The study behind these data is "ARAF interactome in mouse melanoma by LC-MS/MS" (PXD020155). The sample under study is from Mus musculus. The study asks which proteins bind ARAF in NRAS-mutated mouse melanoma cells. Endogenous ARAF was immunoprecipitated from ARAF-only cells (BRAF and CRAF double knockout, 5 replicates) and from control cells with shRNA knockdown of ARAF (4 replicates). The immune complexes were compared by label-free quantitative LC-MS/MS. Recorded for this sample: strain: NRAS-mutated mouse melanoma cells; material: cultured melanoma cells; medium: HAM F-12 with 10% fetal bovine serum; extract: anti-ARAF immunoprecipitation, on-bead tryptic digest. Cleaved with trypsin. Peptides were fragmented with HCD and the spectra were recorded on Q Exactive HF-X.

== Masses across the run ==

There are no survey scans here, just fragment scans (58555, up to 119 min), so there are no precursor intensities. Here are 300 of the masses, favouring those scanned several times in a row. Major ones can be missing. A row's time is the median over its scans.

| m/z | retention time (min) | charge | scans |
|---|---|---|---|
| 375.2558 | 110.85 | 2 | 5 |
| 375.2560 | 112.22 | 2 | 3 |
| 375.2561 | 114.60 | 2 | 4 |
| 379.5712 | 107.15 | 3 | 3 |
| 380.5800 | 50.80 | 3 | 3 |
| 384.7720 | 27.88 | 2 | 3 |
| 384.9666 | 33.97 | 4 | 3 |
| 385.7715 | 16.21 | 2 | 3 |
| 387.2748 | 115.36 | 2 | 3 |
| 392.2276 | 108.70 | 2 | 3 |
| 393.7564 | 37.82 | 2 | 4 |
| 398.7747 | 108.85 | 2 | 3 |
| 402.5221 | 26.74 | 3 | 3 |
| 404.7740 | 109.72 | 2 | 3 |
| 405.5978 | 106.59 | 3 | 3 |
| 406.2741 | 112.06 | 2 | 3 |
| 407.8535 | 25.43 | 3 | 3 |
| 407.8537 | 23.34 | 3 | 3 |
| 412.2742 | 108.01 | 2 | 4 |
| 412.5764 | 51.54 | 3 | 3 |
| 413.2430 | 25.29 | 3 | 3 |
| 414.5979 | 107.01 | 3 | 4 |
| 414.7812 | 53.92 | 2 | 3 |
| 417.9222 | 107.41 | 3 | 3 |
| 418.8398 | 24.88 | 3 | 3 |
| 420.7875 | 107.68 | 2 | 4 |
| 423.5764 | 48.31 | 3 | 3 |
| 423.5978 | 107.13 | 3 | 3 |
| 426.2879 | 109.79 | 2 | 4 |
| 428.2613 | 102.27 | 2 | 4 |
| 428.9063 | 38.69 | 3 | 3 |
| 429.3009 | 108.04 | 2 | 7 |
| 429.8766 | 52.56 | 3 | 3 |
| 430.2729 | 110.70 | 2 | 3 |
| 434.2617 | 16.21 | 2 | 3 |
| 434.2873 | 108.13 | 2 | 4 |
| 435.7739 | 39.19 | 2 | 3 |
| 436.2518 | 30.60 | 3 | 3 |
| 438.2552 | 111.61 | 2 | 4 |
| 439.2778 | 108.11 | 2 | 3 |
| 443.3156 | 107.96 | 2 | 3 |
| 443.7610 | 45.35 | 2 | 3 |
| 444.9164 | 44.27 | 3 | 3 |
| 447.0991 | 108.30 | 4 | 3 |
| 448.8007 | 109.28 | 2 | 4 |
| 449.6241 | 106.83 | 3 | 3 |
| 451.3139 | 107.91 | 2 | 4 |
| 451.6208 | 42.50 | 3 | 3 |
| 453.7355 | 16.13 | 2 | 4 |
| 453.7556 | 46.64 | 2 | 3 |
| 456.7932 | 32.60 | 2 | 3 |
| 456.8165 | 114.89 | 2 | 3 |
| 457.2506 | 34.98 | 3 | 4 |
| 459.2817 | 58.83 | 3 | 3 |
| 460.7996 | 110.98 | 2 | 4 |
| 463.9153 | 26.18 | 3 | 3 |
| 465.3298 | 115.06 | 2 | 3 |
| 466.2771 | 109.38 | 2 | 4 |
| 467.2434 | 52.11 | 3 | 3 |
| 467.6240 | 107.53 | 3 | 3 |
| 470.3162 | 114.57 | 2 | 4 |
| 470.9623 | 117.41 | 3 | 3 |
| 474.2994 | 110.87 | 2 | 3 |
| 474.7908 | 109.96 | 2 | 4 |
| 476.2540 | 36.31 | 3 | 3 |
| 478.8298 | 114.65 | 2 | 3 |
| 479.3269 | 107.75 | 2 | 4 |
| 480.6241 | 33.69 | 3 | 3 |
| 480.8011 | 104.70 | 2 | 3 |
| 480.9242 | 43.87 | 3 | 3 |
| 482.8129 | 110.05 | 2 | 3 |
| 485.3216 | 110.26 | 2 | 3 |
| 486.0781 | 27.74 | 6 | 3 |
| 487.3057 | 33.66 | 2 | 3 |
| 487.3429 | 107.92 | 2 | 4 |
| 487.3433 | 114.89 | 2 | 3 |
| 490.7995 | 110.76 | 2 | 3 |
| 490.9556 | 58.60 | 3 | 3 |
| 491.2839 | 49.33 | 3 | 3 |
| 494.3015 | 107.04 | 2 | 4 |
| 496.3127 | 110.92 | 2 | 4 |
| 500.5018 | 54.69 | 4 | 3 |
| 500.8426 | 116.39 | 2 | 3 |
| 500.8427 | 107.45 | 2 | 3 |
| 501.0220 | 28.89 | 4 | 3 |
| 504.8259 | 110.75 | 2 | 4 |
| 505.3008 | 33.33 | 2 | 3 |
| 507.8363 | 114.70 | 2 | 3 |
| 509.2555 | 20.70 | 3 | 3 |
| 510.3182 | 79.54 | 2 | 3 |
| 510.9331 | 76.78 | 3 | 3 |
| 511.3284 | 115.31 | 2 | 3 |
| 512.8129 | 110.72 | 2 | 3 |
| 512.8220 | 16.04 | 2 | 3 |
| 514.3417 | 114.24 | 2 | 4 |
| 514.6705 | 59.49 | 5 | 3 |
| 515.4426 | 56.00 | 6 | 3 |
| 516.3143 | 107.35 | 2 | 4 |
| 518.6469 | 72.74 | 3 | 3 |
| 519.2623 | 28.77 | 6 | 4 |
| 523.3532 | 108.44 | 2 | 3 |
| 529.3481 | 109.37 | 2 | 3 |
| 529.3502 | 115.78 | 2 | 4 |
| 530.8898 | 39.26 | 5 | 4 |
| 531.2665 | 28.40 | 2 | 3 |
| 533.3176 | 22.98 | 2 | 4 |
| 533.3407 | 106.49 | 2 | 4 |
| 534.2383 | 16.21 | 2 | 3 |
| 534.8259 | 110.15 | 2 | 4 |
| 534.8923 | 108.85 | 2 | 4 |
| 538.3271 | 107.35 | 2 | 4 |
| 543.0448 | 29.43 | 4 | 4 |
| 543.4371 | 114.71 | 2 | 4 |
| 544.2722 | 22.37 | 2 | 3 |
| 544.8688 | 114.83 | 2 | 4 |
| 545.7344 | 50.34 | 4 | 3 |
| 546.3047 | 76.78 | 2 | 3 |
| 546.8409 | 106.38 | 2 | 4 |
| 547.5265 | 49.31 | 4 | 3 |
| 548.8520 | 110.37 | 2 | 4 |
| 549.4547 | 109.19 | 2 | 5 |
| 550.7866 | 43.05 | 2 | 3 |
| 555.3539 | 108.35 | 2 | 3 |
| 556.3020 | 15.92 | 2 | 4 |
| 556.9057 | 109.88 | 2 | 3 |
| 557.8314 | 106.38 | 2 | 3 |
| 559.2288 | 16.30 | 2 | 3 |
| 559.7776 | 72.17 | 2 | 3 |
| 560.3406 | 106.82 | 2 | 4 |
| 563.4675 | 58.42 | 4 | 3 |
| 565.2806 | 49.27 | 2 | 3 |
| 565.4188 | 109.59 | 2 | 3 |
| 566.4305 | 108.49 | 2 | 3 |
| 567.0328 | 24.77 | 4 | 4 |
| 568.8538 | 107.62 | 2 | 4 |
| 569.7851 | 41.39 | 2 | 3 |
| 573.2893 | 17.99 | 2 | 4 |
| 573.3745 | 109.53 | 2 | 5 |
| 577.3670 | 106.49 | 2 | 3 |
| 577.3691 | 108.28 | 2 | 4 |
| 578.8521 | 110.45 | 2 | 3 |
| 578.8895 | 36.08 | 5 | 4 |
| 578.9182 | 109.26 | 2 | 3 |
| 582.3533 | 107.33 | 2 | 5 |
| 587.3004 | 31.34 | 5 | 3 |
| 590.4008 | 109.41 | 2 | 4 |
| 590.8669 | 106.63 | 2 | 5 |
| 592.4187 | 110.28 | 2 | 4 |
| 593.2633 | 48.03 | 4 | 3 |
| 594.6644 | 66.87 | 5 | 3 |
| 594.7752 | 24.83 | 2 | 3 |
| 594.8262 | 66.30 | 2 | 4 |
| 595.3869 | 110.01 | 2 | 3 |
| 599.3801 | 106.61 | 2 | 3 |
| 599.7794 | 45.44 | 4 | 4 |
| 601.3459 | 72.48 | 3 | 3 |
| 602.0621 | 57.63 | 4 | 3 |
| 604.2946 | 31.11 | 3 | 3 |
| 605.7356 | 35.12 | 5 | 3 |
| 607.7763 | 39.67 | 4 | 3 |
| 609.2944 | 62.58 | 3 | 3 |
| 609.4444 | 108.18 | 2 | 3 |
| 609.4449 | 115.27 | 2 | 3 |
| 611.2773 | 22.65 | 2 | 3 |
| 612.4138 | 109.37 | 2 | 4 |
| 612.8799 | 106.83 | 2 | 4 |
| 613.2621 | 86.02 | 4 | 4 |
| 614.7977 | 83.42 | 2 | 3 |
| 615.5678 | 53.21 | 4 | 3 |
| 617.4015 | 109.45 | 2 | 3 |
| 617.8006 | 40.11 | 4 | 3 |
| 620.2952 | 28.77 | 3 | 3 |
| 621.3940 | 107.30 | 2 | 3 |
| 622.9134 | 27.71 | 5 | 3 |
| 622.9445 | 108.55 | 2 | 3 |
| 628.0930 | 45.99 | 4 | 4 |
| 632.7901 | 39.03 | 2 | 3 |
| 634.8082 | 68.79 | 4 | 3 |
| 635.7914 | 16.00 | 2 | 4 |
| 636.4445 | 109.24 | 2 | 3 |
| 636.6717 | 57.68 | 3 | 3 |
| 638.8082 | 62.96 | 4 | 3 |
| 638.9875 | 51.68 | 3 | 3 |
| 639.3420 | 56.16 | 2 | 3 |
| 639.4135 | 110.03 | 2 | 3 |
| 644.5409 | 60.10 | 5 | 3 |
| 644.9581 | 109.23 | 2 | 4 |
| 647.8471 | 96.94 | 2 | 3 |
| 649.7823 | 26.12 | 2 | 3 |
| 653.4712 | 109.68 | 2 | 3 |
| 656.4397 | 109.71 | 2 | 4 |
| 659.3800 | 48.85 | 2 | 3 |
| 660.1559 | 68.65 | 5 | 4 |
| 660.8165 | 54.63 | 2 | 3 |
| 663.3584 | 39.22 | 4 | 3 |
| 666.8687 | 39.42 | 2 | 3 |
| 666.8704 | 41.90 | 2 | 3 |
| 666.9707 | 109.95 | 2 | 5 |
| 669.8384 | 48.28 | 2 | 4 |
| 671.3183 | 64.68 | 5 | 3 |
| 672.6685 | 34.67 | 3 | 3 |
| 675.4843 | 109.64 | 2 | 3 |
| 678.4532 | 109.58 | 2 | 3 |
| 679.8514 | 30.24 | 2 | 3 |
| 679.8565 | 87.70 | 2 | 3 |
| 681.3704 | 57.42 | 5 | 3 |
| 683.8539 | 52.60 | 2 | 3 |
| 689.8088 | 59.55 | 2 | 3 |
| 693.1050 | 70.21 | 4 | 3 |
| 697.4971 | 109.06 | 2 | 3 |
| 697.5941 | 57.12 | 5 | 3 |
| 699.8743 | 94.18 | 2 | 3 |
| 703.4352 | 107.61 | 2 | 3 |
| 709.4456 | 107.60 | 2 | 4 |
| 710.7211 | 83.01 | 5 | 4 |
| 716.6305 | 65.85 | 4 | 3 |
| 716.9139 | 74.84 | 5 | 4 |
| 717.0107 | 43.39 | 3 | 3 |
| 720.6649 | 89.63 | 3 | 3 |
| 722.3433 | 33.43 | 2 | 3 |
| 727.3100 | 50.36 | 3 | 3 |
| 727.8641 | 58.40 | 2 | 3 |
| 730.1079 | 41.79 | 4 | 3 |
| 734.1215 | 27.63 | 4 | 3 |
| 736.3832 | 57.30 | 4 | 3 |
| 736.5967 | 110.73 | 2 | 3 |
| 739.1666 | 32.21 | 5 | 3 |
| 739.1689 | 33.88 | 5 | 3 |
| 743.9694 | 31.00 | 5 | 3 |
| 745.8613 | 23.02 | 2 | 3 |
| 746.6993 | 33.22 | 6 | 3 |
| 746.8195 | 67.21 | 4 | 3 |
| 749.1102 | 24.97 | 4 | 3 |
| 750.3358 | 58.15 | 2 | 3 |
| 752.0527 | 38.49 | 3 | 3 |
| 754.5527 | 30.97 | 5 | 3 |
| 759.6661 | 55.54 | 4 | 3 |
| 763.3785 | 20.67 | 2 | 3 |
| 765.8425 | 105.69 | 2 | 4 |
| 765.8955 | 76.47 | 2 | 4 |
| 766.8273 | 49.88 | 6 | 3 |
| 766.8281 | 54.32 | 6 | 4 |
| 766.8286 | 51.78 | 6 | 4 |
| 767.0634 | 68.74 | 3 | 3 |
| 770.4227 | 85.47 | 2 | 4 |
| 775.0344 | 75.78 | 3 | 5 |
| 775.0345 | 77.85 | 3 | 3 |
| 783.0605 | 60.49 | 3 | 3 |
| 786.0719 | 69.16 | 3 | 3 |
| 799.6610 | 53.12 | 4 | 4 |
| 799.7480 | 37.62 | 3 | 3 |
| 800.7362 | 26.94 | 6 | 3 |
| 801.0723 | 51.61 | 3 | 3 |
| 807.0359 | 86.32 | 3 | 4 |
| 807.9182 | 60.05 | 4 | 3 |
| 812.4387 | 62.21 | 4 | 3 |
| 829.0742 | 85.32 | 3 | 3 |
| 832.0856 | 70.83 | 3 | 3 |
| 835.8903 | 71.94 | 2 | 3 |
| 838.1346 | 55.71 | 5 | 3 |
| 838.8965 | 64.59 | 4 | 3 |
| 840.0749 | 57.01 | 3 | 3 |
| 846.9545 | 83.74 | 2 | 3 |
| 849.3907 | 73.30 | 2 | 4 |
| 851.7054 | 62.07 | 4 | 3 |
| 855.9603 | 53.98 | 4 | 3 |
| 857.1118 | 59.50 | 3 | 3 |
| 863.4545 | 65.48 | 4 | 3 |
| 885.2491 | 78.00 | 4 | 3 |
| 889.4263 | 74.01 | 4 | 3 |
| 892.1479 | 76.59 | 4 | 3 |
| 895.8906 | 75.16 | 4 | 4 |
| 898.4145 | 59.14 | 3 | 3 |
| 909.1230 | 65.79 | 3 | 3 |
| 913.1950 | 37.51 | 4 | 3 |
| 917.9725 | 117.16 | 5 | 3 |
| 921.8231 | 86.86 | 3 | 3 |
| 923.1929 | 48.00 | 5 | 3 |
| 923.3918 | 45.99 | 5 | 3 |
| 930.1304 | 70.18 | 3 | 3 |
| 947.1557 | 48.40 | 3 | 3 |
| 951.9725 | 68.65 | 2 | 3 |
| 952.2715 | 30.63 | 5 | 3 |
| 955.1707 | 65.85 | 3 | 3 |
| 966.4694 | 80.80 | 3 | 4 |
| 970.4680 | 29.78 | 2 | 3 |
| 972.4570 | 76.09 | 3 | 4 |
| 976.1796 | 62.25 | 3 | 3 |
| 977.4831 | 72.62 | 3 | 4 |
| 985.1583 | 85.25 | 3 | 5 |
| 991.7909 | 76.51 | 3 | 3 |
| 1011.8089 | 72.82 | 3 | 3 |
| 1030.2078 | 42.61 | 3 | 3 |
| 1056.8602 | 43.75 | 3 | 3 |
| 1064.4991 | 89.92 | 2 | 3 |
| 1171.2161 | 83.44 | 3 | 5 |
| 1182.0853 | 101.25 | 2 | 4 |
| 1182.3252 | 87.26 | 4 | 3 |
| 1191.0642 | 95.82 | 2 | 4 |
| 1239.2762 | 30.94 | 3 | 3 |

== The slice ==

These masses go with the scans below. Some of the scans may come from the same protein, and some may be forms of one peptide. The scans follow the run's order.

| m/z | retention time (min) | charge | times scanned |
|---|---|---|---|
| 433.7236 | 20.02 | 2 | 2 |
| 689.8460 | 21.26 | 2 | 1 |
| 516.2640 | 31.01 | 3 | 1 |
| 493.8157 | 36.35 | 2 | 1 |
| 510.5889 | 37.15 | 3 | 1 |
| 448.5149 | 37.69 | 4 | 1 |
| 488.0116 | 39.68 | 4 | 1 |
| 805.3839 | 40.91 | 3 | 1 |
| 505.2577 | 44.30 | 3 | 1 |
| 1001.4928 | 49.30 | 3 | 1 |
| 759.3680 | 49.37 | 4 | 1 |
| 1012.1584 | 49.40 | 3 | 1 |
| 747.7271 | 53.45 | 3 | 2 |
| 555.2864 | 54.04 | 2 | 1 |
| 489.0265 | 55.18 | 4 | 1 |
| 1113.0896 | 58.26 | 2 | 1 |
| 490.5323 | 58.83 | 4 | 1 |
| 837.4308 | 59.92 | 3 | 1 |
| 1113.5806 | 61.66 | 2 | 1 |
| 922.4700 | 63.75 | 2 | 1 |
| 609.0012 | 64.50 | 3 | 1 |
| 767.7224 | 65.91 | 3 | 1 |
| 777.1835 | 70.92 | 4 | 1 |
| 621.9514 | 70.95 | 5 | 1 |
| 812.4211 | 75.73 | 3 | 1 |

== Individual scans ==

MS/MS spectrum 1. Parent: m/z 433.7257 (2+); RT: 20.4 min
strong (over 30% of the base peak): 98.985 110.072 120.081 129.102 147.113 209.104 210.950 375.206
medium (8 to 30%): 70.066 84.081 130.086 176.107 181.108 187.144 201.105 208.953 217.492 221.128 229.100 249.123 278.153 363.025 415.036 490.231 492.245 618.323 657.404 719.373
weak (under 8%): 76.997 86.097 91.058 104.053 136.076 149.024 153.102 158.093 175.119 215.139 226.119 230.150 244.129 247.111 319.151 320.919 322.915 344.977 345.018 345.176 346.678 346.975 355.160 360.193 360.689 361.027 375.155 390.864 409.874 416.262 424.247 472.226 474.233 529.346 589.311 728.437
Annotated peaks: P immonium at 70.066, K-NH3 immonium at 84.081, M immonium at 104.053, F immonium at 120.081, y1-H2O at 129.102, y1-NH3 at 130.086, y1 at 147.113, a2 at 221.128, b2 at 249.123, y2 at 278.153, int(TKD) at 345.176, y6²⁺ at 360.193, y3 at 375.206, y4-H2O at 472.226, b4-H2O at 474.233, y4 at 490.231, b4 at 492.245, y5 at 618.323, y6 at 719.373
Matches:
1. FTKDPMK: confident, 99%

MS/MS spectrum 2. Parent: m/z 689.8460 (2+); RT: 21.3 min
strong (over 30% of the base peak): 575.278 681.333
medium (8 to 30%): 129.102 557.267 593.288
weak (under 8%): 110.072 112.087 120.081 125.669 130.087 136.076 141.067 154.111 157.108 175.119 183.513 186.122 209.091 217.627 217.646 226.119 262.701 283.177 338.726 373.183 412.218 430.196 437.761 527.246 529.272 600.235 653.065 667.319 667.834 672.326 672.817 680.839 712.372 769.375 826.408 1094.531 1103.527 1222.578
Annotated peaks: R-NH3 immonium at 112.087, Y immonium at 136.076, y1-H2O at 157.108, y1 at 175.119, y3-NH3 at 373.183, y5 at 667.319, parent-H2O²⁺ at 680.839, parent-NH3²⁺ at 681.333, b6 at 712.372, b7 at 826.408, y9 at 1094.531, b9 at 1103.527, y10 at 1222.578
Matches:
1. RQGLQENYNTR: confident, 99%

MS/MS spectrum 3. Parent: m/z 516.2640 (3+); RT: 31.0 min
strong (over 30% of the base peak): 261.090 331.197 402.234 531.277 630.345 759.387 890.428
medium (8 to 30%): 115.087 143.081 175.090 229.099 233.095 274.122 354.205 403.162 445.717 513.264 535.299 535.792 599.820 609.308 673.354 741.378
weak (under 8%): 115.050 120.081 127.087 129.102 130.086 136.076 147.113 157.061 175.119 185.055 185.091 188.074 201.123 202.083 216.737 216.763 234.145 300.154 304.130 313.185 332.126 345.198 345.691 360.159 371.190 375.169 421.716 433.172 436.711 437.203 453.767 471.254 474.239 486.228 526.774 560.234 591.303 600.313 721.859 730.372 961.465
Annotated peaks: F immonium at 120.081, y1-H2O at 129.102, y1-NH3 at 130.086, Y immonium at 136.076, y1 at 147.113, b2-NH3 at 185.055, b2 at 202.083, b3-NH3 at 332.126, y7²⁺ at 453.767, y8²⁺ at 535.299, y9-NH3²⁺ at 591.303, y9²⁺ at 599.820, y10²⁺ at 673.354, y11-NH3²⁺ at 721.859, y11²⁺ at 730.372
Matches:
1. SNFEYLRGNYRK: probable, 90%
Another precursor seems to contribute: AAMEVEAPSK (2+), giving b2 at 143.081, y2 at 234.145, b3 at 274.122, y3 at 331.197, y4 at 402.234, b4 at 403.162, y5 at 531.277, y6 at 630.345, y7 at 759.387, y8 at 890.428, y9 at 961.465

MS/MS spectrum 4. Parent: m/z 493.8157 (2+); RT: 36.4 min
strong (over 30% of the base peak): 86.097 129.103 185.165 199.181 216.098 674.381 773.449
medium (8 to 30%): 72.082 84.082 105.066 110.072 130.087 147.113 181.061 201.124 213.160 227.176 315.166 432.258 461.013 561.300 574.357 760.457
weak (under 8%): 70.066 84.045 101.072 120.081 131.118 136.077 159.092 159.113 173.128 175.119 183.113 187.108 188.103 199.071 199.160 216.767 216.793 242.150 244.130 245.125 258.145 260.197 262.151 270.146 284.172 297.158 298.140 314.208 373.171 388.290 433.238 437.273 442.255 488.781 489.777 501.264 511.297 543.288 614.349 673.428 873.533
Annotated peaks: V immonium at 72.082, K-NH3 immonium at 84.082, L/I immonium at 86.097, y1-H2O at 129.103, y1-NH3 at 130.087, y1 at 147.113, a2 at 199.181, b2 at 227.176, int(SVA) at 258.145, y2 at 260.197, b3 at 314.208, int(ADK) at 315.166, int(SVAD) at 373.171, y3 at 388.290, y8²⁺ at 437.273, y5 at 574.357, y6 at 673.428, y7 at 760.457
Matches:
1. ILSVADKIK: confident, 99%

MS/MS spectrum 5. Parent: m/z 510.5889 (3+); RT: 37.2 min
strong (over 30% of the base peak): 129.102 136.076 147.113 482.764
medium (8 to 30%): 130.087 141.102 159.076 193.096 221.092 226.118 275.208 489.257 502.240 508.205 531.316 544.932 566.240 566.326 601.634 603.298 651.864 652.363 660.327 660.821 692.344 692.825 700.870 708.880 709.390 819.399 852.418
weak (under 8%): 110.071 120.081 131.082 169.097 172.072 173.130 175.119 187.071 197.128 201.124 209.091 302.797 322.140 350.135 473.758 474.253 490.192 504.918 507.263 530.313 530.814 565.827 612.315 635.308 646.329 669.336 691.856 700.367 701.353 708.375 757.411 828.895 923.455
Annotated peaks: F immonium at 120.081, y1-H2O at 129.102, y1-NH3 at 130.087, y2²⁺ at 131.082, y1 at 147.113, y8-H2O²⁺ at 473.758, y8-NH3²⁺ at 474.253, y8²⁺ at 482.764, parent-CH4SO³⁺ at 489.257, b4-CH4SO at 502.240, parent-NH3³⁺ at 504.918, b4 at 566.240, b10²⁺ at 635.308
Matches:
1. RM[+15.9949]FDERIFTGNK: probable, 90%

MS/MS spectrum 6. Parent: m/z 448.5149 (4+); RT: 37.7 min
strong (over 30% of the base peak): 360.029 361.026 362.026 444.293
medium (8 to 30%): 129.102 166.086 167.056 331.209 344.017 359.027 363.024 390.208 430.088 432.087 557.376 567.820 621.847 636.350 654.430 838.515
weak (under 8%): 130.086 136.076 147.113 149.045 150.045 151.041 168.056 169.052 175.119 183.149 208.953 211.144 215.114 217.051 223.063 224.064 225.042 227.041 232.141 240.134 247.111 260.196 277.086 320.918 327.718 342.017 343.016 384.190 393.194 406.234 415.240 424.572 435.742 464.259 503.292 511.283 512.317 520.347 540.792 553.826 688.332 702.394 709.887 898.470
Annotated peaks: y1-H2O at 129.102, y1-NH3 at 130.086, y1 at 147.113, y2 at 260.196, b10³⁺ at 424.572, b8²⁺ at 511.283, b4 at 512.317, y4 at 520.347, b9²⁺ at 567.820, b10²⁺ at 636.350, b11²⁺ at 709.887
Matches:
1. RILEERHSIHFIIK: probable, 90%
Another precursor seems to contribute: VM[+15.9949]EKPSPLLVGR (3+), giving y1 at 175.119, y2 at 232.141, b2 at 247.111, y3 at 331.209, y4 at 444.293, y5 at 557.376, y6 at 654.430, b6 at 688.332, y8 at 838.515, b8 at 898.470

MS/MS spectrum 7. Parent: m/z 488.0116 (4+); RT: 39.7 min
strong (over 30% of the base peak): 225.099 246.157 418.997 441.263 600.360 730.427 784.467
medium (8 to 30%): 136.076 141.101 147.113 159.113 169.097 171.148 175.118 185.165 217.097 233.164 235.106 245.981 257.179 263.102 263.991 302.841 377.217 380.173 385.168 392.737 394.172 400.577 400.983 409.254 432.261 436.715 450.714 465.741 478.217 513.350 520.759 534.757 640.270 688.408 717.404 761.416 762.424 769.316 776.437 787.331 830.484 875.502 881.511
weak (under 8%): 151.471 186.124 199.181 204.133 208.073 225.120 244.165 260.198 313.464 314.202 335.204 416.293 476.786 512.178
Annotated peaks: y1 at 147.113, b2 at 225.099, y4²⁺ at 257.179, y6-H2O²⁺ at 335.204, b7-H2O²⁺ at 385.168, y7²⁺ at 392.737, b7²⁺ at 394.172, y3 at 416.293, y8-H2O²⁺ at 432.261, y8²⁺ at 441.263, b8²⁺ at 450.714, y9²⁺ at 476.786, b5 at 512.178, y4 at 513.350, b10²⁺ at 534.757, b6 at 640.270, b7-H2O at 769.316, y7 at 784.467, b7 at 787.331, y8 at 881.511
Matches:
1. SHDGDKFIPAPPSSPLRK: confident, 99%

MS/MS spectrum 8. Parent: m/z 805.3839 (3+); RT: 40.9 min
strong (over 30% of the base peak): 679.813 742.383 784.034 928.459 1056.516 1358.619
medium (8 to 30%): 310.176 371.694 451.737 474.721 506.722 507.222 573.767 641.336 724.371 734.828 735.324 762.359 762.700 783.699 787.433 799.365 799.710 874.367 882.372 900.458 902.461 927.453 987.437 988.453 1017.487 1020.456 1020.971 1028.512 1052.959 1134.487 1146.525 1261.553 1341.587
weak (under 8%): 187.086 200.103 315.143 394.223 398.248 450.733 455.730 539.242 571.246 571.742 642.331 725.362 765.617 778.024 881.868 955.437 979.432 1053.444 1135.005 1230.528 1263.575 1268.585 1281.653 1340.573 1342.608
Annotated peaks: int(WQ) at 315.143, b6²⁺ at 371.694, y7²⁺ at 394.223, b3 at 398.248, y8²⁺ at 451.737, b7-H2O²⁺ at 455.730, y10²⁺ at 573.767, b5 at 641.336, y12²⁺ at 679.813, b6-H2O at 724.371, b6-NH3 at 725.362, y13-H2O²⁺ at 734.828, y13-NH3²⁺ at 735.324, b6 at 742.383, y7 at 787.433, parent-H2O³⁺ at 799.365, parent-NH3³⁺ at 799.710, a7 at 900.458, y8 at 902.461, b7 at 928.459, y9 at 1017.487, b8 at 1056.516, y10 at 1146.525, y11 at 1261.553, b10 at 1268.585, y12-H2O at 1340.573, y12-NH3 at 1341.587, y12 at 1358.619
Matches:
1. RLQQDTWQPDEDDANRLGEK: confident, 99%

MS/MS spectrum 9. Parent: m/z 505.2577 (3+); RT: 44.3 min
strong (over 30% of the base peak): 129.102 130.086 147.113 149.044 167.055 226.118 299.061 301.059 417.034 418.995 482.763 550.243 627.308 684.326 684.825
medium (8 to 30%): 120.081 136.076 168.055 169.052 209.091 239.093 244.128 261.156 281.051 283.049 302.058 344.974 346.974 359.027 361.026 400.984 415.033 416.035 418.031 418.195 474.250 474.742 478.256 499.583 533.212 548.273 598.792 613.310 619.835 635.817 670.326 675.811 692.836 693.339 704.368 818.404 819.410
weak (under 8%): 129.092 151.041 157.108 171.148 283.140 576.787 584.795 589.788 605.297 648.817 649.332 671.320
Compared with scan 5, the neutral mass is about 15.99 Da lighter. Shared peaks include scan 5's y1 and y8²⁺. Moved by the same mass, divided by the ion's charge: scan 5's b4 to 550.243, b10²⁺ to 627.308.
Annotated peaks: F immonium at 120.081, y1-H2O at 129.102, y1-NH3 at 130.086, y1 at 147.113, y2-NH3 at 244.128, y2 at 261.156, b6²⁺ at 418.195, y8-NH3²⁺ at 474.250, b7²⁺ at 474.742, y8²⁺ at 482.763, parent-NH3³⁺ at 499.583, b4-NH3 at 533.212, b8²⁺ at 548.273, b4 at 550.243, b9-H2O²⁺ at 589.788, b9²⁺ at 598.792, y10-NH3²⁺ at 605.297, b10²⁺ at 627.308, y11-H2O²⁺ at 670.326, b11-NH3²⁺ at 675.811, b11²⁺ at 684.326
Matches:
1. RMFDERIFTGNK: confident, 99%

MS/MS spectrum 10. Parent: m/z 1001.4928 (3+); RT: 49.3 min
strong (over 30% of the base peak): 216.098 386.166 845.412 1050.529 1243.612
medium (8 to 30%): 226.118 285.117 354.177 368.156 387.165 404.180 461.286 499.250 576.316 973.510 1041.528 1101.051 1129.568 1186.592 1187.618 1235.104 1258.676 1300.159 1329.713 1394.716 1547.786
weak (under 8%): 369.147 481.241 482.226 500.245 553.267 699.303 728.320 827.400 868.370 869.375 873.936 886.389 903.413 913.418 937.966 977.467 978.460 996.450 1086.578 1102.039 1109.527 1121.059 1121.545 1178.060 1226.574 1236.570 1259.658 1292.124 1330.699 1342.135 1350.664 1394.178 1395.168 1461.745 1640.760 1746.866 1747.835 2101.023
Annotated peaks: b2 at 216.098, int(PQ) at 226.118, b3-H2O at 285.117, int(PQQ) at 354.177, b4-H2O at 386.166, b4 at 404.180, y3 at 461.286, b5-H2O at 499.250, b5-NH3 at 500.245, y4 at 576.316, b7-NH3 at 728.320, y7-H2O at 827.400, y7 at 845.412, y16²⁺ at 873.936, b9-NH3 at 886.389, b9 at 903.413, y17²⁺ at 937.966, y8 at 973.510, y19-H2O²⁺ at 1041.528, y19²⁺ at 1050.529, y9 at 1086.578, y20²⁺ at 1101.051, y21-NH3²⁺ at 1121.059, y21²⁺ at 1129.568, y22-NH3²⁺ at 1178.060, y22²⁺ at 1186.592, y23-NH3²⁺ at 1235.104, y23²⁺ at 1243.612, y11 at 1258.676, y24²⁺ at 1300.159, y12 at 1329.713, y25-NH3²⁺ at 1342.135, y25²⁺ at 1350.664, y26²⁺ at 1394.178, y14 at 1547.786, y16 at 1746.866
Matches:
1. NTSTINNGTPQQAQSMAATIKPGDDWKK: confident, 99%

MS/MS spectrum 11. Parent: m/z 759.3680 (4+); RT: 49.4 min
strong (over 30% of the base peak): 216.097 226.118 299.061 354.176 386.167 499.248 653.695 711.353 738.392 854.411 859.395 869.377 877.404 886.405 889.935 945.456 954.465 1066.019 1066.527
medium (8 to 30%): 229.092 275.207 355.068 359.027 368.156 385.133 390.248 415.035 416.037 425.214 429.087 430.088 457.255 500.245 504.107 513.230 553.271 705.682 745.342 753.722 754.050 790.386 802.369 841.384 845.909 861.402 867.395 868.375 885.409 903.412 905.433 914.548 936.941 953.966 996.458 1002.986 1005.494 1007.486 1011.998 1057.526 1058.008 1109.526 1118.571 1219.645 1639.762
Annotated peaks: b2 at 216.097, int(PQ) at 226.118, int(NN) at 229.092, y2 at 275.207, int(PQQ) at 354.176, int(PGDD) at 385.133, b4-H2O at 386.167, int(PQQA) at 425.214, b5-H2O at 499.248, int(PQQAQ) at 553.271, y19³⁺ at 711.353, b7 at 745.342, y14²⁺ at 790.386, b8 at 802.369, y15-NH3²⁺ at 845.909, y15²⁺ at 854.411, y7-H2O at 859.395, y7 at 877.404, b9-H2O at 885.409, y16²⁺ at 889.935, b9 at 903.412, y17-NH3²⁺ at 945.456, y17²⁺ at 953.966, y17²⁺ M+1 at 954.465, y8 at 1005.494, y19-H2O²⁺ at 1057.526, y19-NH3²⁺ at 1058.008, y19²⁺ at 1066.527, y9 at 1118.571, y10 at 1219.645
Matches:
1. NTSTINNGTPQQAQSMAATIKPGDDW[+31.9898]KK: unlikely, 35%

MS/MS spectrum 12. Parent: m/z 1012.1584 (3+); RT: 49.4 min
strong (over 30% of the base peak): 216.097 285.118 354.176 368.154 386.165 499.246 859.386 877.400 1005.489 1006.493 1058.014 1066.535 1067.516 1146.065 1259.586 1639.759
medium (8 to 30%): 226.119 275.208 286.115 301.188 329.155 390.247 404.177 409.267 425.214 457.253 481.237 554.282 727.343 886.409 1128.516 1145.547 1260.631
Annotated peaks: b2 at 216.097, int(PQ) at 226.119, y2 at 275.208, b3-H2O at 285.118, int(NNG) at 286.115, int(PQQ) at 354.176, b4-H2O at 386.165, b4 at 404.177, int(PQQA) at 425.214, b5-H2O at 499.246, b7-H2O at 727.343, y7-H2O at 859.386, y7 at 877.400, y8 at 1005.489, parent-NH3³⁺ at 1006.493, y19-NH3²⁺ at 1058.014, y19²⁺ at 1066.535, b11 at 1128.516, y21²⁺ at 1145.547, y23²⁺ at 1259.586
Matches:
1. NTSTINNGTPQQAQSMAATIKPGDDW[+31.9898]KK: unlikely, 35%

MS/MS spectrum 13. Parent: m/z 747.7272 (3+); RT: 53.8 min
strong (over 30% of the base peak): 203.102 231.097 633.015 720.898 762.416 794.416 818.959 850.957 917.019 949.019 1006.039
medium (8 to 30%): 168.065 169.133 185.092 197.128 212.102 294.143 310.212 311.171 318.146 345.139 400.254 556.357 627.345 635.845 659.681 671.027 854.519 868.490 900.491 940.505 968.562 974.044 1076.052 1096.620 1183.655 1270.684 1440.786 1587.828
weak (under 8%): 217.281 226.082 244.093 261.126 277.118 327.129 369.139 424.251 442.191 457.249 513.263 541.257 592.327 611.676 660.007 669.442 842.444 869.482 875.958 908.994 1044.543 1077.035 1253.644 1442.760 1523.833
Annotated peaks: int(PV-CO) at 169.133, int(PV) at 197.128, a2 at 203.102, int(NP) at 212.102, int(EN-H2O) at 226.082, b2 at 231.097, int(EN) at 244.093, int(IM[+15.9949]) at 261.126, int(PVI) at 310.212, int(NPV) at 311.171, int(IM[+15.9949]G) at 318.146, b3-H2O at 327.129, b3 at 345.139, y4 at 400.254, int(NPVI) at 424.251, b4 at 442.191, int(PVIM[+15.9949]) at 457.249, a5 at 513.263, b5 at 541.257, y5 at 556.357, y11²⁺ at 592.327, y18³⁺ at 633.015, y12²⁺ at 635.845, y6 at 669.442, y19³⁺ at 671.027, y14²⁺ at 720.898, y15-CH4SO²⁺ at 762.416, y15²⁺ at 794.416, y16-CH4SO²⁺ at 818.959, y16-NH3²⁺ at 842.444, y16²⁺ at 850.957, y8 at 854.519, y17-CH4SO²⁺ at 868.490, y17²⁺ at 900.491, y18-CH4SO²⁺ at 917.019, y18-NH3²⁺ at 940.505, y18²⁺ at 949.019, y9 at 968.562, y19-CH4SO²⁺ at 974.044, y19²⁺ at 1006.039, y10 at 1096.620, y11 at 1183.655, y12 at 1270.684, y14 at 1440.786, y15-CH4SO at 1523.833, y15 at 1587.828
Matches:
1. TENPVIM[+15.9949]GLSSQNGQLRGPVK: confident, 99%

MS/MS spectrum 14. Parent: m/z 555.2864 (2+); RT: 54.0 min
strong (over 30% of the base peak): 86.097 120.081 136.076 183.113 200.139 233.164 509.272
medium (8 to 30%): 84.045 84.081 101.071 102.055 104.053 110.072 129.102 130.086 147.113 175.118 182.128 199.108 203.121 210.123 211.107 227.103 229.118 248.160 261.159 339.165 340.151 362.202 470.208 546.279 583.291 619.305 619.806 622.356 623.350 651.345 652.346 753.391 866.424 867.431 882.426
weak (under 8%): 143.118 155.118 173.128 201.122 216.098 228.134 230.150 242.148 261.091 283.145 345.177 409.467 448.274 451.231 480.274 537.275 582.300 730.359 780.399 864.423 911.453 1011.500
Annotated peaks: E-H2O immonium at 84.045, K-NH3 immonium at 84.081, L/I immonium at 86.097, a1 at 101.071, E immonium at 102.055, M immonium at 104.053, F immonium at 120.081, y1-H2O at 129.102, y1-NH3 at 130.086, y1 at 147.113, a2 at 200.139, int(VE-CO) at 201.122, b2-H2O at 210.123, b2-NH3 at 211.107, int(NT) at 216.098, b2 at 228.134, int(VE) at 229.118, y2-H2O at 230.150, int(LF-CO) at 233.164, y2 at 248.160, int(EM) at 261.091, int(LF) at 261.159, b3-H2O at 339.165, b3-NH3 at 340.151, y3-NH3 at 345.177, y3 at 362.202, b4-H2O at 470.208, y4 at 509.272, parent-H2O²⁺ at 546.279, b5-H2O at 583.291, y5 at 622.356, b6-H2O at 730.359, y6 at 753.391, y7-H2O at 864.423, y7 at 882.426
Matches:
1. QVEMLFNTK: confident, 99%

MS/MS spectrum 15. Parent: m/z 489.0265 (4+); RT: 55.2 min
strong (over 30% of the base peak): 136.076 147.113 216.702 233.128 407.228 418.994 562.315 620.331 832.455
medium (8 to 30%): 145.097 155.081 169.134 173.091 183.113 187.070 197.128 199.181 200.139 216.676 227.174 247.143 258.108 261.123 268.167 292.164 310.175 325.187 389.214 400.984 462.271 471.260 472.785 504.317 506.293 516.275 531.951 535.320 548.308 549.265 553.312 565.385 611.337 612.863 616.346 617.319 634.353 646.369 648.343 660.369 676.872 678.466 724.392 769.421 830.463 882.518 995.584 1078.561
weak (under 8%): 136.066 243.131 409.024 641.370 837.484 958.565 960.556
Annotated peaks: Y immonium at 136.076, y1 at 147.113, int(GEA) at 258.108, b2 at 292.164, y2 at 310.175, int(PVQ) at 325.187, y3-H2O at 389.214, y3 at 407.228, int(GIKY) at 462.271, y4 at 506.293, b5 at 549.265, b10-H2O²⁺ at 553.312, b10²⁺ at 562.315, y5-NH3 at 617.319, y5 at 634.353, y11²⁺ at 646.369, b12²⁺ at 660.369, b13²⁺ at 724.392, y7 at 830.463, b8 at 832.455, b9 at 960.556
Matches:
1. KYGEALGIKYPVQVPYK: confident, 99%

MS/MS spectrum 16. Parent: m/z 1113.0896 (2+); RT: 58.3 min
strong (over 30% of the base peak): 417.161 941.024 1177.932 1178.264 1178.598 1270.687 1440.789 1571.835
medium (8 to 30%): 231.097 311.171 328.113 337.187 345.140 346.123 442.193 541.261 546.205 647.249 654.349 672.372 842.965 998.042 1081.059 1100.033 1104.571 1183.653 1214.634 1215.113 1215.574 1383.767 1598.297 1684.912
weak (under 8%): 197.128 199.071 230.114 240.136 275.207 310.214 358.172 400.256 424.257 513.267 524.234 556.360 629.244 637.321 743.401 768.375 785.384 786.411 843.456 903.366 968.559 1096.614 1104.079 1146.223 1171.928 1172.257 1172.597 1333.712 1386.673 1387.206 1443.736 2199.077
Relative to scan 13, this peptide measures about 16.00 Da lighter. Recurring here: that scan's b5, y4, y5, y9, y10, y11, y12 and y14. Shifted by that mass, divided by the ion's charge: that scan's y15 to 1571.835, y15²⁺ to 786.411, y16²⁺ to 842.965, y18²⁺ to 941.024, y19²⁺ to 998.042.
Annotated peaks: b2 at 231.097, int(PVI) at 310.214, int(NPV) at 311.171, b3-NH3 at 328.113, b3 at 345.140, y4 at 400.256, int(NPVI) at 424.257, b4 at 442.193, a5 at 513.267, b5-NH3 at 524.234, b5 at 541.261, y5 at 556.360, b6-NH3 at 637.321, b6 at 654.349, b7 at 785.384, y15²⁺ at 786.411, y16²⁺ at 842.965, y18²⁺ at 941.024, y9 at 968.559, y19²⁺ at 998.042, y10 at 1096.614, parent-H2O²⁺ at 1104.079, parent-NH3²⁺ at 1104.571, y11 at 1183.653, y12 at 1270.687, y13 at 1383.767, y14 at 1440.789, y15 at 1571.835, y16 at 1684.912
Matches:
1. TENPVIMGLSSQNGQLRGPVK: confident, 99%

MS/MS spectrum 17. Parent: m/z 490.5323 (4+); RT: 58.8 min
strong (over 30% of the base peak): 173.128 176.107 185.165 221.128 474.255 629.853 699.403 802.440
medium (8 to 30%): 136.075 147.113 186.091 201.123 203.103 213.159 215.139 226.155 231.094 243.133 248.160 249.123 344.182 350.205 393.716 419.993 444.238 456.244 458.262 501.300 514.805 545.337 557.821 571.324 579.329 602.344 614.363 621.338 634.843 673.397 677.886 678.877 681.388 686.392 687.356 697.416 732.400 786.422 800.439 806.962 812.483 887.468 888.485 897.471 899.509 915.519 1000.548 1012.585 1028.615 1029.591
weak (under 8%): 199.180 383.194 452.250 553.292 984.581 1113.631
Annotated peaks: y1 at 147.113, a2 at 221.128, y2 at 248.160, b2 at 249.123, y6²⁺ at 350.205, int(PKPE) at 452.250, y4-H2O at 456.244, y4 at 474.255, b15³⁺ at 571.324, y5 at 602.344, y12²⁺ at 677.886, y6-H2O at 681.388, y6 at 699.403, y7 at 812.483
Matches:
1. FTVTRPFQGLIPKPETK: confident, 99%
Another precursor seems to contribute: VLTELLEQERLK (3+), giving b2 at 213.159, y4 at 545.337, y5 at 673.397, y6 at 802.440, y7 at 915.519, y8 at 1028.615

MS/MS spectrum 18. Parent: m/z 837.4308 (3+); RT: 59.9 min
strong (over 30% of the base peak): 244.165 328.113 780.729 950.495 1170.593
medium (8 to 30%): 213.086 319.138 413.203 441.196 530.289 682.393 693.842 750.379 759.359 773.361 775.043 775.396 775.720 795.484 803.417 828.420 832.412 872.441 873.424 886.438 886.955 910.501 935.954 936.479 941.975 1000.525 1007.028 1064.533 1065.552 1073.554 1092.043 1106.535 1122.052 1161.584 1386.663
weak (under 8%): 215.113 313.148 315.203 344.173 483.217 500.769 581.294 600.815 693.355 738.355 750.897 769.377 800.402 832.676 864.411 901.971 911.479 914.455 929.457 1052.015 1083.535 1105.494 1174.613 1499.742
Annotated peaks: int(PNT) at 313.148, int(PDD) at 328.113, int(LPDD) at 441.196, y5 at 682.393, y11²⁺ at 693.355, y12²⁺ at 750.379, y6 at 795.484, y13²⁺ at 828.420, y14²⁺ at 901.971, y7 at 910.501, y15-NH3²⁺ at 941.975, y15²⁺ at 950.495, y16²⁺ at 1007.028, y17²⁺ at 1064.533, y8 at 1073.554, y18²⁺ at 1122.052, y19-H2O²⁺ at 1161.584, y19²⁺ at 1170.593, y9 at 1174.613, y12 at 1499.742
Matches:
1. GLPDDIPFRNPNTYDIHRLEK: confident, 99%

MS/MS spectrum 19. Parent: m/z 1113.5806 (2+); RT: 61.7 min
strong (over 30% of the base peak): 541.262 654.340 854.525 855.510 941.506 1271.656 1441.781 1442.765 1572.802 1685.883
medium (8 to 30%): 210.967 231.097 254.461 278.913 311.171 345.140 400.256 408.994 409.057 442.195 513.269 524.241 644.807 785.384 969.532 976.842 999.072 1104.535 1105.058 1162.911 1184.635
Relative to scan 16, this peptide measures about 0.98 Da heavier. Shared peaks include scan 16's b2, b3, b4, b5, b6, b7 and y4. Moved by the same mass: that scan's y9 to 969.532, y11 to 1184.635, y12 to 1271.656, y14 to 1441.781, y15 to 1572.802.
Annotated peaks: b2 at 231.097, int(NPV) at 311.171, b3 at 345.140, y4 at 400.256, b4 at 442.195, a5 at 513.269, b5-NH3 at 524.241, b5 at 541.262, b6 at 654.340, b7 at 785.384, y8 at 854.525, y18²⁺ at 941.506, y9 at 969.532, parent-NH3²⁺ at 1105.058, y11 at 1184.635, y12 at 1271.656, y14 at 1441.781, y15 at 1572.802, y16 at 1685.883
Matches:
1. TENPVIMGLSSQN[+0.9840]GQLRGPVK: probable, 95%

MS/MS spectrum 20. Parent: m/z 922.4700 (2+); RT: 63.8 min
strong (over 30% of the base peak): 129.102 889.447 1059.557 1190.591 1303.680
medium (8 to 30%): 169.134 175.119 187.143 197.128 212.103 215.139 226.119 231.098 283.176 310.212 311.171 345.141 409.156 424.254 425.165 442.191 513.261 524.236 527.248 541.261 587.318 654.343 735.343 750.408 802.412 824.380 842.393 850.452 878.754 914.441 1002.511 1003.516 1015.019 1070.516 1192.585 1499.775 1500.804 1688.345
Against scan 16, this peptide measures about 381.24 Da lighter. Shared peaks include that scan's b2, b3, b4, b5 and b6. Shifted by that mass: that scan's y5 to 175.119 (y1 here), y9 to 587.318 (y5 here), y11 to 802.412 (y7 here), y12 to 889.447 (y8 here), y14 to 1059.557 (y10 here).
Annotated peaks: int(PV-CO) at 169.134, y1 at 175.119, int(PV) at 197.128, int(NP) at 212.103, b2 at 231.098, int(PVI) at 310.212, int(NPV) at 311.171, b3 at 345.141, int(NPVI) at 424.254, b4-NH3 at 425.165, b4 at 442.191, b5-NH3 at 524.236, b5 at 541.261, y5 at 587.318, b6 at 654.343, y14²⁺ at 750.408, y7 at 802.412, b8 at 842.393, y8 at 889.447, y10 at 1059.557, y11 at 1190.591, y12 at 1303.680, y14 at 1499.775
Matches:
1. TENPVIMGLSSQNGQLR: confident, 99%

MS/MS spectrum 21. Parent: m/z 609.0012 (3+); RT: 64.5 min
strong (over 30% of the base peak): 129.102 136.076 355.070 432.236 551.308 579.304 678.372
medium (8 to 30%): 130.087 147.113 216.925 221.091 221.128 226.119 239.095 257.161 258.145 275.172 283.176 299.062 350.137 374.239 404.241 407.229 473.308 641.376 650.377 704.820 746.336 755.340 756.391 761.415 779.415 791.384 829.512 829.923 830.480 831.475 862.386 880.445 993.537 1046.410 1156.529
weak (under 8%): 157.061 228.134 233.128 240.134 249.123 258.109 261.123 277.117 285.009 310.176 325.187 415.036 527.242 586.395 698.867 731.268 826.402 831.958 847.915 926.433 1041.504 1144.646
Relative to scan 15, the neutral mass is about 128.10 Da lighter. Shared peaks include scan 15's y1, y2, y3 and y7.
Annotated peaks: y1-H2O at 129.102, y1-NH3 at 130.087, Y immonium at 136.076, y1 at 147.113, b2 at 221.091, y2 at 310.176, b3 at 350.137, y3 at 407.229, y7 at 830.480, y15²⁺ at 831.475, y8 at 993.537
Matches:
1. YGEALGIKYPVQVPYK: confident, 99%

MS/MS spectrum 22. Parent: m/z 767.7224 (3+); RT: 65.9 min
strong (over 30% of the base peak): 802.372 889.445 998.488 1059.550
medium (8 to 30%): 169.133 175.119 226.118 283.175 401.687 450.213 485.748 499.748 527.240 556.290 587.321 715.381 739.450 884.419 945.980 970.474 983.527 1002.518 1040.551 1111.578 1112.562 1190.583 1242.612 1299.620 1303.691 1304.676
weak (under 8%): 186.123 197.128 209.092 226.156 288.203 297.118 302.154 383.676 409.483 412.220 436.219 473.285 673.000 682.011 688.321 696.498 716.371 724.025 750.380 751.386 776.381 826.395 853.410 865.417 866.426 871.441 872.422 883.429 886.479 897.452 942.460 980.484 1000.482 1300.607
Compared with scan 20, the neutral mass is about 457.22 Da heavier. The peaks in common include scan 20's y1, y5, y8, y10, y11 and y12. Shifted by that mass: that scan's b2 to 688.321 (b6 here), b3 to 802.372 (b7 here), b5 to 998.488 (b9 here), b6 to 1111.578 (b10 here), b8 to 1299.620 (b12 here).
Annotated peaks: int(PV-CO) at 169.133, y1 at 175.119, int(PV) at 197.128, y2 at 288.203, int(IMG) at 302.154, b7²⁺ at 401.687, y8-H2O²⁺ at 436.219, b8²⁺ at 450.213, y4 at 473.285, b9²⁺ at 499.748, b10²⁺ at 556.290, y5 at 587.321, b6 at 688.321, y6 at 715.381, b14²⁺ at 750.380, b7 at 802.372, y8-H2O at 871.441, y8-NH3 at 872.422, y8 at 889.445, b9-H2O at 980.484, b9 at 998.488, y9 at 1002.518, y10 at 1059.550, b10 at 1111.578, y11 at 1190.583, b11 at 1242.612, b12 at 1299.620, y12 at 1303.691
Matches:
1. [+42.0106]-STARTENPVIMGLSSQNGQLR: confident, 99%

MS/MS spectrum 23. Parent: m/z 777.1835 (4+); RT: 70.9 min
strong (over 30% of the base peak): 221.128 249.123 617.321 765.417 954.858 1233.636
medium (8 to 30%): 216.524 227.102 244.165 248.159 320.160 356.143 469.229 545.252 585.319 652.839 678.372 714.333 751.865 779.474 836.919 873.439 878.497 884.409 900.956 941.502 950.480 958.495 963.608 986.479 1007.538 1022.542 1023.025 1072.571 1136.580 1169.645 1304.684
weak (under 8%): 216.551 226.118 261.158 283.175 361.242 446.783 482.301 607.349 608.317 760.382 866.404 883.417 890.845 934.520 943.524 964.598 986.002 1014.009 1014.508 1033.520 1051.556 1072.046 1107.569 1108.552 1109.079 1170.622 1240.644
Annotated peaks: y2 at 244.165, b8²⁺ at 446.783, b9²⁺ at 482.301, b7 at 779.474, y15²⁺ at 873.439, b26³⁺ at 954.858, y17²⁺ at 958.495, b9 at 963.608, y18-NH3²⁺ at 1014.009, y18-NH3²⁺ M+1 at 1014.508, y18²⁺ at 1022.542, y20²⁺ at 1107.569, y23-NH3²⁺ at 1240.644
Matches:
1. LLREPGLLAVQGLPEGLAFRRPAEYDPK: probable, 90%
Another precursor seems to contribute: TFAPEEISAM[+15.9949]VLTK (2+), giving y2 at 248.159, b2 at 249.123, b3 at 320.160, y3 at 361.242, y5 at 607.349, y7 at 765.417, y8 at 878.497, y9 at 1007.538, y10 at 1136.580, y11 at 1233.636

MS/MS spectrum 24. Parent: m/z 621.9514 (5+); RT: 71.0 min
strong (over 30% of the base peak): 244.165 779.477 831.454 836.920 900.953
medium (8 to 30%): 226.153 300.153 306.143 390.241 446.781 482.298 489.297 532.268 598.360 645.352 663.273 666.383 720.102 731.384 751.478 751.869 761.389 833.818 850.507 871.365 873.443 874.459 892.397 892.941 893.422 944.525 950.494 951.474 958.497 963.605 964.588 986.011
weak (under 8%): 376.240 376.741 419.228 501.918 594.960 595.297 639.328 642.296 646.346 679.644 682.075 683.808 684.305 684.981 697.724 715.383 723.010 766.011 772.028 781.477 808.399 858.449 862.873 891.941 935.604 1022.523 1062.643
The same neutral mass as scan 23, in a different charge state and at about the same time. The peaks in common include that scan's b7, b8²⁺, b9, b9²⁺, y2, y15²⁺, y17²⁺ and y18²⁺.
Annotated peaks: y2-H2O at 226.153, y2 at 244.165, int(EGL) at 300.153, b7²⁺ at 390.241, b8²⁺ at 446.781, b9²⁺ at 482.298, y17³⁺ at 639.328, b6 at 666.383, a7 at 751.478, b7 at 779.477, y15²⁺ at 873.443, y17²⁺ at 958.497, b9 at 963.605, y18²⁺ at 1022.523, b10 at 1062.643
Matches:
1. LLREPGLLAVQGLPEGLAFRRPAEYDPK: probable, 90%

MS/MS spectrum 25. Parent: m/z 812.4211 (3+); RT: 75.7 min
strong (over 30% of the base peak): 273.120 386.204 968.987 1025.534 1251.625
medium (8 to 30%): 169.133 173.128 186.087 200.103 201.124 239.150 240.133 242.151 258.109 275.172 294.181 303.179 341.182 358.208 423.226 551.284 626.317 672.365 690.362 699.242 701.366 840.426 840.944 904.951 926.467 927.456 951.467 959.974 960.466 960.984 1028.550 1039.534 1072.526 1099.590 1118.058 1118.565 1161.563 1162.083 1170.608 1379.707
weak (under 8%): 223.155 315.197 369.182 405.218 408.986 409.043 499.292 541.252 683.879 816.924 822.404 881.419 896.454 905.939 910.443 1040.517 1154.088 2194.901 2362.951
Annotated peaks: a2 at 173.128, int(GQ) at 186.087, int(AQ) at 200.103, b2 at 201.124, b3-H2O at 240.133, int(QI) at 242.151, int(QE) at 258.109, int(SGQ) at 273.120, y2 at 294.181, int(KPD) at 341.182, a4 at 358.208, b4-NH3 at 369.182, b4 at 386.204, y3-H2O at 405.218, y3 at 423.226, b5 at 499.292, y4 at 551.284, y10²⁺ at 626.317, y11²⁺ at 690.362, y14²⁺ at 840.426, y15-NH3²⁺ at 896.454, y15²⁺ at 904.951, y7 at 926.467, y16-H2O²⁺ at 959.974, y16-NH3²⁺ at 960.466, y16²⁺ at 968.987, y17²⁺ at 1025.534, y8 at 1039.534, y19²⁺ at 1118.058, y19²⁺ M+1 at 1118.565, y20²⁺ at 1161.563, y10 at 1251.625, y11 at 1379.707
Matches:
1. LSGQIQETAQKPDLDFLQEFK: confident, 99%

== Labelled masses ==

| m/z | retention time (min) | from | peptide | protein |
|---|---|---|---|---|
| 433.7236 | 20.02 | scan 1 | FTKDPMK | Gtf2ird1 |
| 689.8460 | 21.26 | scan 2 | RQGLQENYNTR | Gtf2ird1 |
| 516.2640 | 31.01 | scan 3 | SNFEYLRGNYRK | Cnot10 |
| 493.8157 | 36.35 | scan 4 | ILSVADKIK | Gtf2ird1 |
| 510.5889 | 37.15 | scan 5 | RM[+15.9949]FDERIFTGNK | Gtf2ird1 |
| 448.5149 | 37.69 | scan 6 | RILEERHSIHFIIK | Gtf2ird1 |
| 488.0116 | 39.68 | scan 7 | SHDGDKFIPAPPSSPLRK | Cnot10 |
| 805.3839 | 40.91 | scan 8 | RLQQDTWQPDEDDANRLGEK | Gtf2ird1 |
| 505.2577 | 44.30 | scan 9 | RMFDERIFTGNK | Gtf2ird1 |
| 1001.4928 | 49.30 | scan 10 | NTSTINNGTPQQAQSMAATIKPGDDWKK | Ddx6 |
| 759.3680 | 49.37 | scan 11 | NTSTINNGTPQQAQSMAATIKPGDDW[+31.9898]KK (only a guess) | Ddx6, if the peptide is right |
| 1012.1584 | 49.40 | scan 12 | NTSTINNGTPQQAQSMAATIKPGDDW[+31.9898]KK (only a guess) | Ddx6, if the peptide is right |
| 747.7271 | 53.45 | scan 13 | TENPVIM[+15.9949]GLSSQNGQLRGPVK | Ddx6 |
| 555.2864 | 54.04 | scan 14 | QVEMLFNTK | Gtf2ird1 |
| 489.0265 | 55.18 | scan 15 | KYGEALGIKYPVQVPYK | Gtf2ird1 |
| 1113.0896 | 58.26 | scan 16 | TENPVIMGLSSQNGQLRGPVK | Ddx6 |
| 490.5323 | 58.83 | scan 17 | FTVTRPFQGLIPKPETK | Gtf2ird1 |
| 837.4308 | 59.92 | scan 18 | GLPDDIPFRNPNTYDIHRLEK | Gtf2ird1 |
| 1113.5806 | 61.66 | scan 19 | TENPVIMGLSSQN[+0.9840]GQLRGPVK | Ddx6 |
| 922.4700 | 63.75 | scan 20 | TENPVIMGLSSQNGQLR | Ddx6 |
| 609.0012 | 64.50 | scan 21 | YGEALGIKYPVQVPYK | Gtf2ird1 |
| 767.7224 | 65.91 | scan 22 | [+42.0106]-STARTENPVIMGLSSQNGQLR | Ddx6 |
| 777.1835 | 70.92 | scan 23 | LLREPGLLAVQGLPEGLAFRRPAEYDPK | Gtf2ird1 |
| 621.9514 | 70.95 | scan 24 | LLREPGLLAVQGLPEGLAFRRPAEYDPK | Gtf2ird1 |
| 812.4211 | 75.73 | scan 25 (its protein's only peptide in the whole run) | LSGQIQETAQKPDLDFLQEFK | Trim7 (rests on one peptide) |

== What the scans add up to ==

- Scans 1, 2, 4, 5, 6, 8, 9, 14, 15, 17, 18, 21, 23 and 24: 12 peptides of General transcription factor II-I repeat domain-containing protein 1 (Gtf2ird1, Q9JI57). These scans cover residues 157-184, 411-443, 568-576, 670-680, 701-717, 751-776, 792-811 and 854-874 of its 1104 residues.
- Scans 3 and 7: 2 peptides of CCR4-NOT transcription complex subunit 10 (Cnot10, Q8BH15). These scans cover residues 257-268 and 508-525 of its 744 residues.
- Scans 10, 13, 16, 19, 20 and 22: 4 peptides of Probable ATP-dependent RNA helicase DDX6 (Ddx6, P54823). These scans cover residues 2-26 and 47-74 of its 483 residues. Scans 11 and 12 may belong here too.